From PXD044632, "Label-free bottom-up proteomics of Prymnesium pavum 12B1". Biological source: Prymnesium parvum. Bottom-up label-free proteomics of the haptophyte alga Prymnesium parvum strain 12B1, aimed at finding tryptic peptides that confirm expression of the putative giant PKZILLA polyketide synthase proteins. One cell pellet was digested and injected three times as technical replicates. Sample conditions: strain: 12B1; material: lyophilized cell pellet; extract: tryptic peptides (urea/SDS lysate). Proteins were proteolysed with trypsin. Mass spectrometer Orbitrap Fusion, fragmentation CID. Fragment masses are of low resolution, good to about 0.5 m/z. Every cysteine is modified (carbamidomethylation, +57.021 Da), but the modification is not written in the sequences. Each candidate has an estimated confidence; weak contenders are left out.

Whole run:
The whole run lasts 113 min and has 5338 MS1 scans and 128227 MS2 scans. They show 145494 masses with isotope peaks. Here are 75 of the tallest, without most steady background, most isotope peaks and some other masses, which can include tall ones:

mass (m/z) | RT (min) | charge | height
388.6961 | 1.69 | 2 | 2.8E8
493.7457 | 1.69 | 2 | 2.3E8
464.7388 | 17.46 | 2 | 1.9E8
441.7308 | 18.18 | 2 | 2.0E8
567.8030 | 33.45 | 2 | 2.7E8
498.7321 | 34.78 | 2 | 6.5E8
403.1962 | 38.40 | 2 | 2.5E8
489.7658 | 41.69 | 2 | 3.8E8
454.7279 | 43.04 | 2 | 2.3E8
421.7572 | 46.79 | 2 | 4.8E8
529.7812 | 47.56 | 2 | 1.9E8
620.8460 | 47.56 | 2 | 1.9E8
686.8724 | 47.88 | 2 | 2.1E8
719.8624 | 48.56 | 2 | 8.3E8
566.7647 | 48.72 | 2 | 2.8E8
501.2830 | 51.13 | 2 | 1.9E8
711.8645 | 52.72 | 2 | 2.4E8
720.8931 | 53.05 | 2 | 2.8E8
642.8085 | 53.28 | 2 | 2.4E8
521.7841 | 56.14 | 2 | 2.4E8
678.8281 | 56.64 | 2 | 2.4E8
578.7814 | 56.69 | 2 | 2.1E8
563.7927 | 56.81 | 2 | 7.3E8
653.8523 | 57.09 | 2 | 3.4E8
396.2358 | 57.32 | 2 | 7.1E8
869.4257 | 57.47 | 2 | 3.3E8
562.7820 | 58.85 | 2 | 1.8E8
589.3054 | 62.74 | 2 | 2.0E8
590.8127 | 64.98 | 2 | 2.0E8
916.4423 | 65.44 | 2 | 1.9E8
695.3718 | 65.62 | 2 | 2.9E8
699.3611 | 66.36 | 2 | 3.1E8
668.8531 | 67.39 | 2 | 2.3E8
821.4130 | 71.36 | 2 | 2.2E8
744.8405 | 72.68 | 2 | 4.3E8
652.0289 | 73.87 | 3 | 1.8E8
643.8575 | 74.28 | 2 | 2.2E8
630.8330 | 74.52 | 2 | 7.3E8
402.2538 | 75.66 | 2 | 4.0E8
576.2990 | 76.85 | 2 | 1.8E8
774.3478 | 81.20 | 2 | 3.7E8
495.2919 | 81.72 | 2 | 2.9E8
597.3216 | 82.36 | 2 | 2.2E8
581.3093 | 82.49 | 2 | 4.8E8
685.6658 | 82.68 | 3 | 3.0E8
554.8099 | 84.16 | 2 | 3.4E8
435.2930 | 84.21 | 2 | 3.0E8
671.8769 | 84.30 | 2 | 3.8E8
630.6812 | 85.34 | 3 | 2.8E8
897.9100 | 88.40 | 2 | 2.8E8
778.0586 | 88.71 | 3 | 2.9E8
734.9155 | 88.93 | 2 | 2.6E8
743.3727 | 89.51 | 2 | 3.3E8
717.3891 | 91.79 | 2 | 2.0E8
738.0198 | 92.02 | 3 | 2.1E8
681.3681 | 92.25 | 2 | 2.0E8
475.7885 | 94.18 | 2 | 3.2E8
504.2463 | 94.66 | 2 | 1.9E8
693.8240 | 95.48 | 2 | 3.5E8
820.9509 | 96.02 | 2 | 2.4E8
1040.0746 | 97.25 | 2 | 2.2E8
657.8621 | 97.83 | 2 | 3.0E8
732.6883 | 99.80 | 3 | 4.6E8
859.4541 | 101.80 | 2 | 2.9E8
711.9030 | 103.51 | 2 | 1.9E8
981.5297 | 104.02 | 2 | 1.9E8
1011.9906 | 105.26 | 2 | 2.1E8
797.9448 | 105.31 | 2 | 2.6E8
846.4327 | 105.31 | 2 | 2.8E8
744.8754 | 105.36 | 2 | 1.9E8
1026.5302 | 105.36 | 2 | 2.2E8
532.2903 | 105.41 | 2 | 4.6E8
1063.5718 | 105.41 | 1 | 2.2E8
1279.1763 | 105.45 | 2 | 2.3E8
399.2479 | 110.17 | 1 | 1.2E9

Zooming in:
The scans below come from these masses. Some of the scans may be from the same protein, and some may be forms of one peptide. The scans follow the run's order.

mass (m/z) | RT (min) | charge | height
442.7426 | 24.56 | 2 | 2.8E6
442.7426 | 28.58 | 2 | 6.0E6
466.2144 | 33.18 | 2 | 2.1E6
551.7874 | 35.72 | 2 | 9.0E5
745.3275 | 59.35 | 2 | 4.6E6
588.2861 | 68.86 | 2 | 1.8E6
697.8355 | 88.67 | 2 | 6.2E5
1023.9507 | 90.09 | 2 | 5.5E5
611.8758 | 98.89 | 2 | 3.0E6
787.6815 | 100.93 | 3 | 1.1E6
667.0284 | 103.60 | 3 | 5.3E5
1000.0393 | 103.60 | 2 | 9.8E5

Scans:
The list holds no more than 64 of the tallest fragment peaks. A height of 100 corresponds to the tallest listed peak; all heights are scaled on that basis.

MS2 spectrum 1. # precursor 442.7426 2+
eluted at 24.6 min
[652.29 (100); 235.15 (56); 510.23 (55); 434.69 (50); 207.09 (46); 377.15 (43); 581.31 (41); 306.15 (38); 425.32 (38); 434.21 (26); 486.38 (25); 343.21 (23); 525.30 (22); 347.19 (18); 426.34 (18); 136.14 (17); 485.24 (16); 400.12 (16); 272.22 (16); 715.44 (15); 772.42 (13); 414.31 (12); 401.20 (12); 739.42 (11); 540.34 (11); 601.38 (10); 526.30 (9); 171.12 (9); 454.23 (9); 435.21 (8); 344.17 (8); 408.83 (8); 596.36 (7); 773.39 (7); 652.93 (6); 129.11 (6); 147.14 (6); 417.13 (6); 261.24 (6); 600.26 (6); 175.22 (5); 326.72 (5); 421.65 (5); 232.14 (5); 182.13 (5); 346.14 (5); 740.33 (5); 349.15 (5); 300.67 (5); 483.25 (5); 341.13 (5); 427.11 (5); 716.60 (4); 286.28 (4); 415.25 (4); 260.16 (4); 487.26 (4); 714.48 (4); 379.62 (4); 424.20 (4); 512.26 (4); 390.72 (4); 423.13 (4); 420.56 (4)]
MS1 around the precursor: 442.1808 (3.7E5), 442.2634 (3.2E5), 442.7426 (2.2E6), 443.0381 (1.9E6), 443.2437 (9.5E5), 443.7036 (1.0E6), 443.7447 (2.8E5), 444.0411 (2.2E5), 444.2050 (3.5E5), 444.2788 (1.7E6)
Best candidate: EAAAAAGVPK
Match probability: 0.55
Alternative assignments: LGNDPQLK, probability 0.20
The evidence is split between these peptides.
Protein: Lysine--tRNA ligase (AB1Y20_012359, A0AB34INA3), if the peptide is right
Assigned peaks for the leading candidate:
147.14,y1+
400.12,y4+
272.22,b3+
414.31,b5+
485.24,b6+
129.11,y1-H2O+
454.23,y5-NH3+
596.36,y7-NH3+
343.21,b4+ or y3+
434.69,p-NH3++
415.25,b5+ M+1

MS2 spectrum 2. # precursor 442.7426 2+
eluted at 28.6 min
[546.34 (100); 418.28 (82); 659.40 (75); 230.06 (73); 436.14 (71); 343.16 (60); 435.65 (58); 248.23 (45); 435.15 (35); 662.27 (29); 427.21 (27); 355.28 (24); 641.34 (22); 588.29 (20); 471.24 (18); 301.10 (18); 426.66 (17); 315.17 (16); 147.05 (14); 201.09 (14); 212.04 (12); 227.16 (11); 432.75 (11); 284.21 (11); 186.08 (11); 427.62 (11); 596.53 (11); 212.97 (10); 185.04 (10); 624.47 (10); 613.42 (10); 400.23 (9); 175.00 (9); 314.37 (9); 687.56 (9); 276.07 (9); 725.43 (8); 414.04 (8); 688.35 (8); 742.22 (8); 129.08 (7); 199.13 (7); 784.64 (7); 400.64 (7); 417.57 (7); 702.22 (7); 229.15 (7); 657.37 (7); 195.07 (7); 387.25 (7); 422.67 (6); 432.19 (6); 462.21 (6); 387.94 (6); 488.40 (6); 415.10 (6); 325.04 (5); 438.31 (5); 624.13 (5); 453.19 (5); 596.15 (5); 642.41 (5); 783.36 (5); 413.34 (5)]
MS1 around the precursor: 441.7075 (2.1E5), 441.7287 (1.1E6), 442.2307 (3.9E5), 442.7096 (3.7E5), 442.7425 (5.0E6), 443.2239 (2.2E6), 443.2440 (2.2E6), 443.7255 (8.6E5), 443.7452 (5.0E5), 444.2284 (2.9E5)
Best candidate: EAAAAAGVPK
Match probability: 0.85
Protein: Lysine--tRNA ligase (AB1Y20_012359, A0AB34INA3)
Assigned peaks:
147.05,y1+
400.23,y4+
471.24,y5+
613.42,y7+
201.09,b2+
414.04,b5+
641.34,b8+
129.08,y1-H2O+
227.16,y2-NH3+
325.04,b4-H2O+
315.17,a4+
343.16,b4+ or y3+
642.41,b8+ M+1

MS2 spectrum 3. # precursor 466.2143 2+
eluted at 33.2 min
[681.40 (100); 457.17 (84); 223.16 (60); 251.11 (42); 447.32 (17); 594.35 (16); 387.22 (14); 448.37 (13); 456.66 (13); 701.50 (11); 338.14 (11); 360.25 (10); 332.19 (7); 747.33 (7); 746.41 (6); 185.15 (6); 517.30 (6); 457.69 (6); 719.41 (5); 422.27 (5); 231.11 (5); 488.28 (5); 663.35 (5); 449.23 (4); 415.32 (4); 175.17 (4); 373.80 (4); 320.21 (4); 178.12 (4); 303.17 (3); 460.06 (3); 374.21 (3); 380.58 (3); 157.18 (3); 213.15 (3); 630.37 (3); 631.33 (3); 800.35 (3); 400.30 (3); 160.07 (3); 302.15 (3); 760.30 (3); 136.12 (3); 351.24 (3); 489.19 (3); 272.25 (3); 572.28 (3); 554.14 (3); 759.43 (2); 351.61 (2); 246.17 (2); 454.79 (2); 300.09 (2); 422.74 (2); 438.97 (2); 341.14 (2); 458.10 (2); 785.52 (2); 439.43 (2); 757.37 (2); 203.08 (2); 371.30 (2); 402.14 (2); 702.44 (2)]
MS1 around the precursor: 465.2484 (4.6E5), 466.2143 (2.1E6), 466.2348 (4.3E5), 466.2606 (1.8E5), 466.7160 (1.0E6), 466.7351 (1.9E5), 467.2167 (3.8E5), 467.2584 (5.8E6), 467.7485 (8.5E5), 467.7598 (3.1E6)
Best candidate: SYSFSGQR
Match probability: 0.99
Protein: Protein transport protein SEC23 (AB1Y20_022767, A0AB34JJR6)
Assigned peaks:
175.17,y1+
303.17,y2+
360.25,y3+
447.32,y4+
594.35,y5+
681.40,y6+
251.11,b2+
338.14,b3+
572.28,b5+
757.37,b7+
157.18,y1-H2O+
663.35,y6-H2O+
320.21,b3-H2O+
223.16,a2+
457.17,p-H2O++
136.12,Y immonium

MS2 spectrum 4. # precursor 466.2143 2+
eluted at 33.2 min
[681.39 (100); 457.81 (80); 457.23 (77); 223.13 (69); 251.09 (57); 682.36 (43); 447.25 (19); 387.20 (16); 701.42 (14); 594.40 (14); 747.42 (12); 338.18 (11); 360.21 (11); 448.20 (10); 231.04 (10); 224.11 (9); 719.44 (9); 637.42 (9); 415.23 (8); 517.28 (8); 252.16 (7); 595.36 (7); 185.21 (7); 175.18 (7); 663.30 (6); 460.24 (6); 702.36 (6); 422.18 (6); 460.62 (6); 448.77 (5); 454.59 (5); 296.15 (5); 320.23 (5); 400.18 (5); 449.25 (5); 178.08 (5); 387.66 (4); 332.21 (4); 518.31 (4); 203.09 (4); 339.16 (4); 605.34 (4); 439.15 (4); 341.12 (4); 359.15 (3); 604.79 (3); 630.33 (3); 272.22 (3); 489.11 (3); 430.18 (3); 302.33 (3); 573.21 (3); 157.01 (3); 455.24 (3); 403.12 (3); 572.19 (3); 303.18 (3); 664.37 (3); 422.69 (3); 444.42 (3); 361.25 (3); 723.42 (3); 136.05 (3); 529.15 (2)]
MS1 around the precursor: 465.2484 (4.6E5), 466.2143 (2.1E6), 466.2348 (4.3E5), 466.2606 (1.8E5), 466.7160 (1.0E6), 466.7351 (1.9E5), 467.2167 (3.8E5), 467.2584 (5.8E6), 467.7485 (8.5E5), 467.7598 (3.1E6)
Same precursor as scan 3 and at about the same time. Shared peaks include scan 3's b3+, b5+, y1+, y2+, y3+, y4+, y5+ and y6+.
Best candidate: SYSFSGQR
Match probability: 0.99
Protein: Protein transport protein SEC23 (AB1Y20_022767, A0AB34JJR6)
Assigned peaks:
175.18,y1+
303.18,y2+
360.21,y3+
447.25,y4+
594.40,y5+
681.39,y6+
251.09,b2+
338.18,b3+
572.19,b5+
320.23,b3-H2O+
223.13,a2+
457.23,p-H2O++
136.05,Y immonium
361.25,y3+ M+1
595.36,y5+ M+1
682.36,y6+ M+1

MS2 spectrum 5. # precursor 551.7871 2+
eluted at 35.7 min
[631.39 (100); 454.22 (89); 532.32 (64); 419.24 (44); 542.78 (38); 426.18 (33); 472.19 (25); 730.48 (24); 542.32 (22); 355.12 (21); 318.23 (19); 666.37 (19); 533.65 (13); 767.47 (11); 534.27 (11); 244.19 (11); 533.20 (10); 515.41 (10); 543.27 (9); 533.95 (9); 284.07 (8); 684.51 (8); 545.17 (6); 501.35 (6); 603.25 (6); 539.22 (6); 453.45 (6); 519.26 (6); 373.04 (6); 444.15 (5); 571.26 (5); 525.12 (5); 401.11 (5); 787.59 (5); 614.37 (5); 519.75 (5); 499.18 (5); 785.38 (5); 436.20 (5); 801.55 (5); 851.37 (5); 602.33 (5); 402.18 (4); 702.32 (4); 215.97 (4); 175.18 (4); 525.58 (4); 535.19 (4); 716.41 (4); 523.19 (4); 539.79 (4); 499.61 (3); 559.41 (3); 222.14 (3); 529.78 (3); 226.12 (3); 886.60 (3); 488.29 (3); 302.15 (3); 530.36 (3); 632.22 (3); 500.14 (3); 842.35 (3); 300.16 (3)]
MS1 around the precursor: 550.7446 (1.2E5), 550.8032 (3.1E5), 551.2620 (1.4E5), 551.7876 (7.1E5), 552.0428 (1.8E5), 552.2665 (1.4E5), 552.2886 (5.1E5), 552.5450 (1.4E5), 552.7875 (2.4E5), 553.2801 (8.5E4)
Best candidate: EGDAVVLTGNK
Match probability: 0.99
Protein: Enoyl reductase (ER) domain-containing protein (AB1Y20_015455, A0AB34JYF5)
Assigned peaks:
318.23,y3+
419.24,y4+
532.32,y5+
631.39,y6+
730.48,y7+
801.55,y8+
302.15,b3+
472.19,b5+
571.26,b6+
684.51,b7+
785.38,b8+
842.35,b9+
244.19,y2-NH3+
300.16,y3-H2O+
614.37,y6-NH3+
284.07,b3-H2O+
355.12,b4-H2O+
454.22,b5-H2O+
666.37,b7-H2O+
767.47,b8-H2O+
542.78,p-H2O++
533.20,y5+ M+1
632.22,y6+ M+1

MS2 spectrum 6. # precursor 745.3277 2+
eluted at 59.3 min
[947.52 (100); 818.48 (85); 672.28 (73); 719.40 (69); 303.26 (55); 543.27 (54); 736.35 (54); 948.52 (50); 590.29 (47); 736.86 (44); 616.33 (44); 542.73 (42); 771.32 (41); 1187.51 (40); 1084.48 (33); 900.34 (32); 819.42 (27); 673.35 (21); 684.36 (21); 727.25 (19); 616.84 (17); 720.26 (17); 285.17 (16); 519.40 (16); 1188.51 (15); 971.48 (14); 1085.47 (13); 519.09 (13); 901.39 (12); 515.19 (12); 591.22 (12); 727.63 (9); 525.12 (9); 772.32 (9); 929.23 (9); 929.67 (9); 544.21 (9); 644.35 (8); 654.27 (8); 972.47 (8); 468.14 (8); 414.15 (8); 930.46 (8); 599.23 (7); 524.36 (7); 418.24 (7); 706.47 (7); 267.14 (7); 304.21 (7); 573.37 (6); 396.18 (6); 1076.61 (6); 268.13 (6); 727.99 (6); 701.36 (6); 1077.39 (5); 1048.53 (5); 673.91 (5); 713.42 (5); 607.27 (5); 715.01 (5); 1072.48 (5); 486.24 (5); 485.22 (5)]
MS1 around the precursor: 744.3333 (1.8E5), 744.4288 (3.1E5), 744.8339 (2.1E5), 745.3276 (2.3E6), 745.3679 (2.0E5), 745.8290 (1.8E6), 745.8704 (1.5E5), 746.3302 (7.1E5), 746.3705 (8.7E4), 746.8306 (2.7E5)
Best candidate: (ac)-TDFHEVEATDGAR
Match probability: 0.99
Protein: Protein transport protein SEC23 (AB1Y20_022767, A0AB34JJR6)
Assigned peaks:
303.26,y3+
418.24,y4+
519.40,y5+
590.29,y6+
719.40,y7+
818.48,y8+
947.52,y9+
1084.48,y10+
542.73,y10++
616.33,y11++
673.91,y12++
543.27,b4+
672.28,b5+
771.32,b6+
900.34,b7+
971.48,b8+
486.24,b8++
1072.48,b9+
1187.51,b10+
285.17,y3-H2O+
573.37,y6-NH3+
701.36,y7-H2O+
607.27,y11-H2O++
525.12,b4-H2O+
654.27,b5-H2O+
515.19,a4+
644.35,a5+
736.35,p-H2O++
544.21,b4+ M+1
591.22,y6+ M+1
673.35,b5+ M+1
720.26,y7+ M+1
772.32,b6+ M+1
819.42,y8+ M+1
901.39,b7+ M+1
948.52,y9+ M+1
972.47,b8+ M+1
1085.47,y10+ M+1
1188.51,b10+ M+1

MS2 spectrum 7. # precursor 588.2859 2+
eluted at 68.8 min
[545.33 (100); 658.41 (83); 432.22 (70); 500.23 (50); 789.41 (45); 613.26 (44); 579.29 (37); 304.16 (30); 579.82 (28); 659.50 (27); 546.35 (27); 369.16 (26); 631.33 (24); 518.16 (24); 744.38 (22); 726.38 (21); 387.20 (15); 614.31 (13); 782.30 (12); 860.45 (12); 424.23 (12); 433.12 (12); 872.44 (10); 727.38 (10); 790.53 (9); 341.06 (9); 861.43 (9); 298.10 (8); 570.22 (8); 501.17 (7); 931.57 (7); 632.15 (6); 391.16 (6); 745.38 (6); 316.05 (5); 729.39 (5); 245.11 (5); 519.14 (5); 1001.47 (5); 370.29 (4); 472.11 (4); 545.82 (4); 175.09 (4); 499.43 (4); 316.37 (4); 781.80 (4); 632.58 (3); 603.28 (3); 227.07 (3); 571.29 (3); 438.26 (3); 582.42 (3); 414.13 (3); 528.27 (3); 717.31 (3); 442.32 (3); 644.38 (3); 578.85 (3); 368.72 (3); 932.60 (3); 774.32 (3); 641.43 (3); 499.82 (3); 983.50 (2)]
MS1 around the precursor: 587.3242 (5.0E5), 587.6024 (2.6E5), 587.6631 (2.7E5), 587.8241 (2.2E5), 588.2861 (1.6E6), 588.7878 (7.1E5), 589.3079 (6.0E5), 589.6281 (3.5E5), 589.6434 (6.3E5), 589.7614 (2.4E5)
Best candidate: EDAAMLLQER
Match probability: 0.99
Protein: Protein transport protein SEC23 (AB1Y20_022767, A0AB34JJR6)
Assigned peaks:
175.09,y1+
304.16,y2+
432.22,y3+
545.33,y4+
658.41,y5+
789.41,y6+
860.45,y7+
931.57,y8+
245.11,b2+
316.05,b3+
387.20,b4+
518.16,b5+
631.33,b6+
744.38,b7+
872.44,b8+
1001.47,b9+
414.13,y3-H2O+
528.27,y4-NH3+
641.43,y5-NH3+
227.07,b2-H2O+
298.10,b3-H2O+
369.16,b4-H2O+
500.23,b5-H2O+
613.26,b6-H2O+
726.38,b7-H2O+
983.50,b9-H2O+
603.28,a6+
579.29,p-H2O++
370.29,b4-H2O+ M+1
433.12,y3+ M+1
501.17,b5-H2O+ M+1
519.14,b5+ M+1
614.31,b6-H2O+ M+1
632.15,b6+ M+1
659.50,y5+ M+1
727.38,b7-H2O+ M+1
745.38,b7+ M+1
790.53,y6+ M+1
932.60,y8+ M+1

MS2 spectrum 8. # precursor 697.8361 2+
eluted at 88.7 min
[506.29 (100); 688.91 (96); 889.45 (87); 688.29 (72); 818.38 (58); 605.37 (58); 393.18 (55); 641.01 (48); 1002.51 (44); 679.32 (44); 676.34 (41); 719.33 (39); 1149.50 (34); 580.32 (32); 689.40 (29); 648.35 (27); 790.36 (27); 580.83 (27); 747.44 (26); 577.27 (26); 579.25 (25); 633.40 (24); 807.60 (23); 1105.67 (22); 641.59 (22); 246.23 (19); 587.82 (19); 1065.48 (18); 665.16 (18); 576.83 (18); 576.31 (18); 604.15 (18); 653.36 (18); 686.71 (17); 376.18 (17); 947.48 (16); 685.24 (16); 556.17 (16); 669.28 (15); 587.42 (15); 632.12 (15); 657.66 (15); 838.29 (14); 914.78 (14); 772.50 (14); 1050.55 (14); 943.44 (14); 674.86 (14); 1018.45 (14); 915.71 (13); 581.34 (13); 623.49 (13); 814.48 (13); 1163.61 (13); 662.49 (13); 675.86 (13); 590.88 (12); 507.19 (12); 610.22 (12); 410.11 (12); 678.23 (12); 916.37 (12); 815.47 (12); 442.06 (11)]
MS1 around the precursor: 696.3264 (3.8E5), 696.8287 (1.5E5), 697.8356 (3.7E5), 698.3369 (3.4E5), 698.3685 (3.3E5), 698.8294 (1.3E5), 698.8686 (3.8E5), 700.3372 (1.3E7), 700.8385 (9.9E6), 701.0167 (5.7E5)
Best candidate: GFDQEAAAVLM(ox)AR
Match probability: 0.99
Protein: Protein transport protein SEC23 (AB1Y20_022767, A0AB34JJR6)
Assigned peaks:
246.23,y2+
393.18,y3+
506.29,y4+
605.37,y5+
676.34,y6+
747.44,y7+
818.38,y8+
947.48,y9+
577.27,b5+
648.35,b6+
719.33,b7+
790.36,b8+
889.45,b9+
1002.51,b10+
1149.50,b11+
376.18,y3-NH3+
688.91,p-H2O++
507.19,y4+ M+1

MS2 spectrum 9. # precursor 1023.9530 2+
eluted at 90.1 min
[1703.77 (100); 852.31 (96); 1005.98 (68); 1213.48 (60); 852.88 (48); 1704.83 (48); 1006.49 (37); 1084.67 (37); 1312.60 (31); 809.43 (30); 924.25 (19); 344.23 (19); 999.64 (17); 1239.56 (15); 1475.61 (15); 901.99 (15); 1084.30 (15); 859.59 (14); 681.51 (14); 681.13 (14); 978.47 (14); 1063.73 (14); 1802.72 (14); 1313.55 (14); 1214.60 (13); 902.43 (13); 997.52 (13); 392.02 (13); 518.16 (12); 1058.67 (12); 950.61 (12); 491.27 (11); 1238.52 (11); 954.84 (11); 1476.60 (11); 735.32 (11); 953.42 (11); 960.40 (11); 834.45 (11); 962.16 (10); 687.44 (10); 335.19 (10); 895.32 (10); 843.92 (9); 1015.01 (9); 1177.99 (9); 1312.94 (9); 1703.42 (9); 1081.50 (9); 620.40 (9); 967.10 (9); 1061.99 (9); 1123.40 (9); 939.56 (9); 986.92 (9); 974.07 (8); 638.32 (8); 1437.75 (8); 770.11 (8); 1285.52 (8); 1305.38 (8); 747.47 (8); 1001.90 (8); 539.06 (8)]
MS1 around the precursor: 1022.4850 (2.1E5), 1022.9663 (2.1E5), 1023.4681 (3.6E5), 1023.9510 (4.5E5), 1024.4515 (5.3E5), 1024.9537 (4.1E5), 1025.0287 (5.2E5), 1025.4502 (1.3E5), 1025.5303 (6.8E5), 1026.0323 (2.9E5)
Best candidate: FPVPMYVECDQYGSQAR
Match probability: 0.99
Protein: Protein transport protein SEC23 (AB1Y20_022767, A0AB34JJR6)
Assigned peaks:
518.16,y5+
681.51,y6+
809.43,y7+
924.25,y8+
1084.67,y9+
1213.48,y10+
1312.60,y11+
1475.61,y12+
1703.77,y14+
852.31,y14++
1802.72,y15+
901.99,y15++
950.61,y16++
344.23,b3+
735.32,b6+
834.45,b7+
1123.40,b9+
1238.52,b10+
1015.01,p-H2O++
1214.60,y10+ M+1
1476.60,y12+ M+1
1704.83,y14+ M+1

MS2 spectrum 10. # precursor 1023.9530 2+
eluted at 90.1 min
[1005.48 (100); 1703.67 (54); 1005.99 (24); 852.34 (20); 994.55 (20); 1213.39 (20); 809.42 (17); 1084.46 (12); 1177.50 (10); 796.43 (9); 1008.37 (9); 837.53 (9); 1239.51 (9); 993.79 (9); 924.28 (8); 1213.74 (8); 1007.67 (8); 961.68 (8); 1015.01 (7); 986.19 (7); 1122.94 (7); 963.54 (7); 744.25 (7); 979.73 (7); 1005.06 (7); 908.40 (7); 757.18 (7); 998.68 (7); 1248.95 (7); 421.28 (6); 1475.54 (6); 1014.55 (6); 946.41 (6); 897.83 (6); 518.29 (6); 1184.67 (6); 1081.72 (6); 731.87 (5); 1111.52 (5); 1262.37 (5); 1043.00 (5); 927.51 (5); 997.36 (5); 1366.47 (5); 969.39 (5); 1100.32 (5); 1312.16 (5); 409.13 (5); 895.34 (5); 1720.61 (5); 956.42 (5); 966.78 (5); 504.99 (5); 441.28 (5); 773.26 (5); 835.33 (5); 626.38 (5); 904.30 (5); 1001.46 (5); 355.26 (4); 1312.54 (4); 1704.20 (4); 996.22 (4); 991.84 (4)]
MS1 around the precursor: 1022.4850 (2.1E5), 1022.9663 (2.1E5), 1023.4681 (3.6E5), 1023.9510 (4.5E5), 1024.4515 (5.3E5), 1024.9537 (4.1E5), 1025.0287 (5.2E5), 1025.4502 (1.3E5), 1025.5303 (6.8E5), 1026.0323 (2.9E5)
The same precursor as scan 9 and at about the same time. Shared peaks include that scan's y7+, y8+, y9+, y10+, y11+, y12+, y14+ and y14++.
Best candidate: FPVPMYVECDQYGSQAR
Match probability: 0.99
Protein: Protein transport protein SEC23 (AB1Y20_022767, A0AB34JJR6)
Assigned peaks:
518.29,y5+
809.42,y7+
924.28,y8+
1084.46,y9+
1213.39,y10+
1312.54,y11+
1475.54,y12+
1703.67,y14+
852.34,y14++
441.28,b4+
963.54,b8+
1366.47,b11+
1015.01,p-H2O++

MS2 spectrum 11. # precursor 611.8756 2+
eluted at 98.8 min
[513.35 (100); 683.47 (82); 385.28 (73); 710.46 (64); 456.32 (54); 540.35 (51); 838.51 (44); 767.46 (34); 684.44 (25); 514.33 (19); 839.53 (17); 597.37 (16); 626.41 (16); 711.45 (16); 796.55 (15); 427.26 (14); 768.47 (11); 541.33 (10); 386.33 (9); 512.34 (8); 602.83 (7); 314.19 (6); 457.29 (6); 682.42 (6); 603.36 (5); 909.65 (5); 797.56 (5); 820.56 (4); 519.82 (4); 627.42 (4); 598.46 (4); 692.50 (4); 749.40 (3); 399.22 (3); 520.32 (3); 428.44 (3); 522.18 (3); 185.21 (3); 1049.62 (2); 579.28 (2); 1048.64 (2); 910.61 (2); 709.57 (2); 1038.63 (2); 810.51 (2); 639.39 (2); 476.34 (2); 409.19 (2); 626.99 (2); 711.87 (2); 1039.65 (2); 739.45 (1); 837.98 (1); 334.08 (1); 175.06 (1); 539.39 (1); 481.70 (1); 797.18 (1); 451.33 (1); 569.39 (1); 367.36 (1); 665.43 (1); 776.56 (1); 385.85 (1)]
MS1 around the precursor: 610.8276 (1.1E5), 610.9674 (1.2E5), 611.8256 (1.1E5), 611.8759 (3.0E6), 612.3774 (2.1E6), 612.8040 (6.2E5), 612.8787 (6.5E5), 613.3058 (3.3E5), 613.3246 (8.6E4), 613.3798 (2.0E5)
Best candidate: LAELLGLGAPLR
Match probability: 0.99
Protein: Protein transport protein SEC23 (AB1Y20_022767, A0AB34JJR6)
Assigned peaks:
385.28,y3+
456.32,y4+
513.35,y5+
626.41,y6+
683.47,y7+
796.55,y8+
909.65,y9+
1038.63,y10+
519.82,y10++
185.21,b2+
314.19,b3+
427.26,b4+
540.35,b5+
597.37,b6+
710.46,b7+
767.46,b8+
838.51,b9+
1048.64,b11+
579.28,b6-H2O+
692.50,b7-H2O+
749.40,b8-H2O+
820.56,b9-H2O+
399.22,a4+
512.34,a5+
682.42,a7+
428.44,b4+ M+1
457.29,y4+ M+1
514.33,y5+ M+1
541.33,b5+ M+1
598.46,b6+ M+1
684.44,y7+ M+1
711.45,b7+ M+1
768.47,b8+ M+1
839.53,b9+ M+1
910.61,y9+ M+1
1039.65,y10+ M+1

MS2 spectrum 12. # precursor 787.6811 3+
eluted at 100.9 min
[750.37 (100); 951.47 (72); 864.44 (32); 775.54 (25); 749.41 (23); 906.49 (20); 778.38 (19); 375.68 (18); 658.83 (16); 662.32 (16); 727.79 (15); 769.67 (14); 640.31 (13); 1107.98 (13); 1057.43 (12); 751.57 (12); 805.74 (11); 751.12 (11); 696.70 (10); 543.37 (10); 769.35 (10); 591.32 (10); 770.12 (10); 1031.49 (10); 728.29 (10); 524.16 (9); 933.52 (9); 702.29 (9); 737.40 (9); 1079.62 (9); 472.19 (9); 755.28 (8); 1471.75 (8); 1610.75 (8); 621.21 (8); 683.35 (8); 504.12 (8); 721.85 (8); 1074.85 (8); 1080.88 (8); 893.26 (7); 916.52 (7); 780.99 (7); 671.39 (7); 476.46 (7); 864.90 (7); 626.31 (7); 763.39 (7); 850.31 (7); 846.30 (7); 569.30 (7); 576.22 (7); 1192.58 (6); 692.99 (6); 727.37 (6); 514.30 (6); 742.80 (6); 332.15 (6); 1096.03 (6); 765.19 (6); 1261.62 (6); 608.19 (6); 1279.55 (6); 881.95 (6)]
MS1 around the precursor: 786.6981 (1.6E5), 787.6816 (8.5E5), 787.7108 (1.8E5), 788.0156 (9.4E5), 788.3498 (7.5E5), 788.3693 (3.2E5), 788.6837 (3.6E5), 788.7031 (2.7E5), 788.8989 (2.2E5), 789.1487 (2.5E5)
Best candidate: EAMPDKFDFESLSDSADDLTK
Match probability: 0.99
Protein: Lysine--tRNA ligase (AB1Y20_012359, A0AB34INA3)
Assigned peaks:
591.32,y5+
662.32,y6+
749.41,y7+
375.68,y7++
864.44,y8+
951.47,y9+
576.22,y11++
1080.88,y19++
332.15,b3+
850.31,b15++
1057.43,b19++
1107.98,b20++
933.52,y9-H2O+
916.52,b8-H2O+
1192.58,b10-H2O+
1279.55,b11-H2O+
640.31,b11-H2O++
906.49,a8+

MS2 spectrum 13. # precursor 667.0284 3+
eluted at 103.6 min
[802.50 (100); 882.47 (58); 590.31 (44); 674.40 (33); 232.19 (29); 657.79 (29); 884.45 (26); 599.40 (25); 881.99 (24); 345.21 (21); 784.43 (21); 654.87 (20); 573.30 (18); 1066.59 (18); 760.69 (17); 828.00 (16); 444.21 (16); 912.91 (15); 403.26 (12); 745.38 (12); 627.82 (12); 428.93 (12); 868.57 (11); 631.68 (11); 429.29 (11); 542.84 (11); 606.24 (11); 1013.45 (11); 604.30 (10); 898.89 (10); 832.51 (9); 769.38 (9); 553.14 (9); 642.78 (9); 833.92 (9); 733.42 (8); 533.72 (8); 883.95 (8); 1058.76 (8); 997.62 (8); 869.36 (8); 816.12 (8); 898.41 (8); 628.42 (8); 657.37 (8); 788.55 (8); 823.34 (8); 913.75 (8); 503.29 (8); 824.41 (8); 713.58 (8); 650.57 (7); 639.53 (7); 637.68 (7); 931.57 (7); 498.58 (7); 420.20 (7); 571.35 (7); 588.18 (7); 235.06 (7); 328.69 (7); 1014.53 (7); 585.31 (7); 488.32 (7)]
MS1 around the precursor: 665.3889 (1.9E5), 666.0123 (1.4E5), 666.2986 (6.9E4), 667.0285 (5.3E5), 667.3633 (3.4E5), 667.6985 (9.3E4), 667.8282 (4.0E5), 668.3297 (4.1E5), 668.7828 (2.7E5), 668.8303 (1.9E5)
Best candidate: VAEQQSLLQSLGATEVIGR
Match probability: 0.99
Protein: Enoyl reductase (ER) domain-containing protein (AB1Y20_015455, A0AB34JYF5)
Assigned peaks:
232.19,y2+
345.21,y3+
444.21,y4+
573.30,y5+
674.40,y6+
745.38,y7+
802.50,y8+
997.62,b9+
542.84,b10++
599.40,b11++
627.82,b12++
828.00,b16++
884.45,b17++
912.91,b18++
657.37,y6-NH3+
784.43,y8-H2O+
590.31,b11-H2O++
769.38,b15-H2O++

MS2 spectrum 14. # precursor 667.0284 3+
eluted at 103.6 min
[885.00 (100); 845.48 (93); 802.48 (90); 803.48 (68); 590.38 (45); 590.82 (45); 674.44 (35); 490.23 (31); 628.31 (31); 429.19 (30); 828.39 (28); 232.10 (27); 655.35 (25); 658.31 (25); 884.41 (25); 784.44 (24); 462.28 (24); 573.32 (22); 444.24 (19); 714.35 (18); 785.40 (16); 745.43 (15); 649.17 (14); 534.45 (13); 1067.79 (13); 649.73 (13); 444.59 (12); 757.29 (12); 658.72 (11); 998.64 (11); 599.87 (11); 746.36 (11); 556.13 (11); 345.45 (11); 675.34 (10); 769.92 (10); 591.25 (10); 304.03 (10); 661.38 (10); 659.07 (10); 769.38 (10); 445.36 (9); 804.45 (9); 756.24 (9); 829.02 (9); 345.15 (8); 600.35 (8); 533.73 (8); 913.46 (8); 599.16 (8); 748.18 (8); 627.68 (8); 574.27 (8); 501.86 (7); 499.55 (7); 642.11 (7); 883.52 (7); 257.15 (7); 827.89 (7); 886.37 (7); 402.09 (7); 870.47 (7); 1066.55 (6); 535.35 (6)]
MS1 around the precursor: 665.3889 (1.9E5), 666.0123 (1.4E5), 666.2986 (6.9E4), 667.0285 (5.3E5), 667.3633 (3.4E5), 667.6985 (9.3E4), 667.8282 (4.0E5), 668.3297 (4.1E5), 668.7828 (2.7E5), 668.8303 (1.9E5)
Same precursor as scan 13 and at about the same time. Recurring here: scan 13's b17++, y2+, y3+, y4+, y5+, y6+, y7+ and y8+.
Best candidate: VAEQQSLLQSLGATEVIGR
Match probability: 0.99
Protein: Enoyl reductase (ER) domain-containing protein (AB1Y20_015455, A0AB34JYF5)
Assigned peaks:
232.10,y2+
345.15,y3+
444.24,y4+
573.32,y5+
674.44,y6+
745.43,y7+
802.48,y8+
501.86,y10++
756.24,b7+
499.55,b9++
628.31,b12++
828.39,b16++
884.41,b17++
913.46,b18++
784.44,y8-H2O+
490.23,b9-H2O++
1066.55,b10-H2O+
533.73,b10-H2O++
590.38,b11-H2O++
769.38,b15-H2O++
661.38,p-H2O+++
574.27,y5+ M+1
675.34,y6+ M+1

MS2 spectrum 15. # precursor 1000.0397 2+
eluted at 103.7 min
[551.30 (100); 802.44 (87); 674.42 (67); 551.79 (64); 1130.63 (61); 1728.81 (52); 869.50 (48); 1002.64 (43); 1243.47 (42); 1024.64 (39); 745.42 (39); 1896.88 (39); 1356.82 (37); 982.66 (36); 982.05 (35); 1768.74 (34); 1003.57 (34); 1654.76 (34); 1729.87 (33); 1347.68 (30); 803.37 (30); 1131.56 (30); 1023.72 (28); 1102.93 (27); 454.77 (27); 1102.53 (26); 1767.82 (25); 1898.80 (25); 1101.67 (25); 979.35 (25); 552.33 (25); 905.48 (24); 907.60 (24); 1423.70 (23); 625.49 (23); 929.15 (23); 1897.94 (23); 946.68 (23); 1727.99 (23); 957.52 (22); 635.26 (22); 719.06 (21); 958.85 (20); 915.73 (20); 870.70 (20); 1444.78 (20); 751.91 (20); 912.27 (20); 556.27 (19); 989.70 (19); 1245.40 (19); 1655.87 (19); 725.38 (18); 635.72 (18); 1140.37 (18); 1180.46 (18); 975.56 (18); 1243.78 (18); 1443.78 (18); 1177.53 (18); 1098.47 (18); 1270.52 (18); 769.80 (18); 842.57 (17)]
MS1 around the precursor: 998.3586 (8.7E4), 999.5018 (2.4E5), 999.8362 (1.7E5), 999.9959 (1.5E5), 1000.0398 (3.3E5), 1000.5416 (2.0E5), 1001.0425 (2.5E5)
The same neutral mass as scan 13, at another charge and at about the same time. Recurring here: scan 13's y6+, y7+ and y8+.
Best candidate: VAEQQSLLQSLGATEVIGR
Match probability: 0.99
Protein: Enoyl reductase (ER) domain-containing protein (AB1Y20_015455, A0AB34JYF5)
Assigned peaks:
674.42,y6+
745.42,y7+
802.44,y8+
1002.64,y10+
1130.63,y11+
1243.78,y12+
1356.82,y13+
1443.78,y14+
556.27,b5+
869.50,b8+
1654.76,b16+
1767.82,b17+
803.37,y8+ M+1
1003.57,y10+ M+1
1131.56,y11+ M+1
1444.78,y14+ M+1
1655.87,b16+ M+1
1768.74,b17+ M+1

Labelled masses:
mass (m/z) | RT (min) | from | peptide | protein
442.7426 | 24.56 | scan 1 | EAAAAAGVPK (uncertain) | Lysine--tRNA ligase (A0AB34INA3), if the peptide is right
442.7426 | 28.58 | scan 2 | EAAAAAGVPK | Lysine--tRNA ligase (A0AB34INA3)
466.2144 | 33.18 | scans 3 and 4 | SYSFSGQR | Protein transport protein SEC23 (A0AB34JJR6)
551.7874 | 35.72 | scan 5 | EGDAVVLTGNK | Enoyl reductase (ER) domain-containing protein (A0AB34JYF5)
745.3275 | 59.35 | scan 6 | (ac)-TDFHEVEATDGAR | Protein transport protein SEC23 (A0AB34JJR6)
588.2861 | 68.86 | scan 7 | EDAAMLLQER | Protein transport protein SEC23 (A0AB34JJR6)
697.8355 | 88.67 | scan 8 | GFDQEAAAVLM(ox)AR | Protein transport protein SEC23 (A0AB34JJR6)
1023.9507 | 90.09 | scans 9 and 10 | FPVPMYVECDQYGSQAR | Protein transport protein SEC23 (A0AB34JJR6)
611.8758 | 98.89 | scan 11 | LAELLGLGAPLR | Protein transport protein SEC23 (A0AB34JJR6)
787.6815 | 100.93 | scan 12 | EAMPDKFDFESLSDSADDLTK | Lysine--tRNA ligase (A0AB34INA3)
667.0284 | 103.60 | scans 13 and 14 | VAEQQSLLQSLGATEVIGR | Enoyl reductase (ER) domain-containing protein (A0AB34JYF5)
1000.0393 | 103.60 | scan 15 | VAEQQSLLQSLGATEVIGR | Enoyl reductase (ER) domain-containing protein (A0AB34JYF5)

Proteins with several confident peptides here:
- Scans 2 and 12: 2 peptides of Lysine--tRNA ligase (AB1Y20_012359, A0AB34INA3). These scans cover residues 330-350 and 353-362 of its 518 residues. Scan 1 may belong here too.
- Scans 3, 4, 6, 7, 8, 9, 10 and 11: 6 peptides of Protein transport protein SEC23 (AB1Y20_022767, A0AB34JJR6). These scans cover residues 2-14, 184-191, 198-209, 515-527 and 689-715 of its 761 residues.
- Scans 5, 13, 14 and 15: 2 peptides of Enoyl reductase (ER) domain-containing protein (AB1Y20_015455, A0AB34JYF5). These scans cover residues 116-126 and 219-237 of its 380 residues.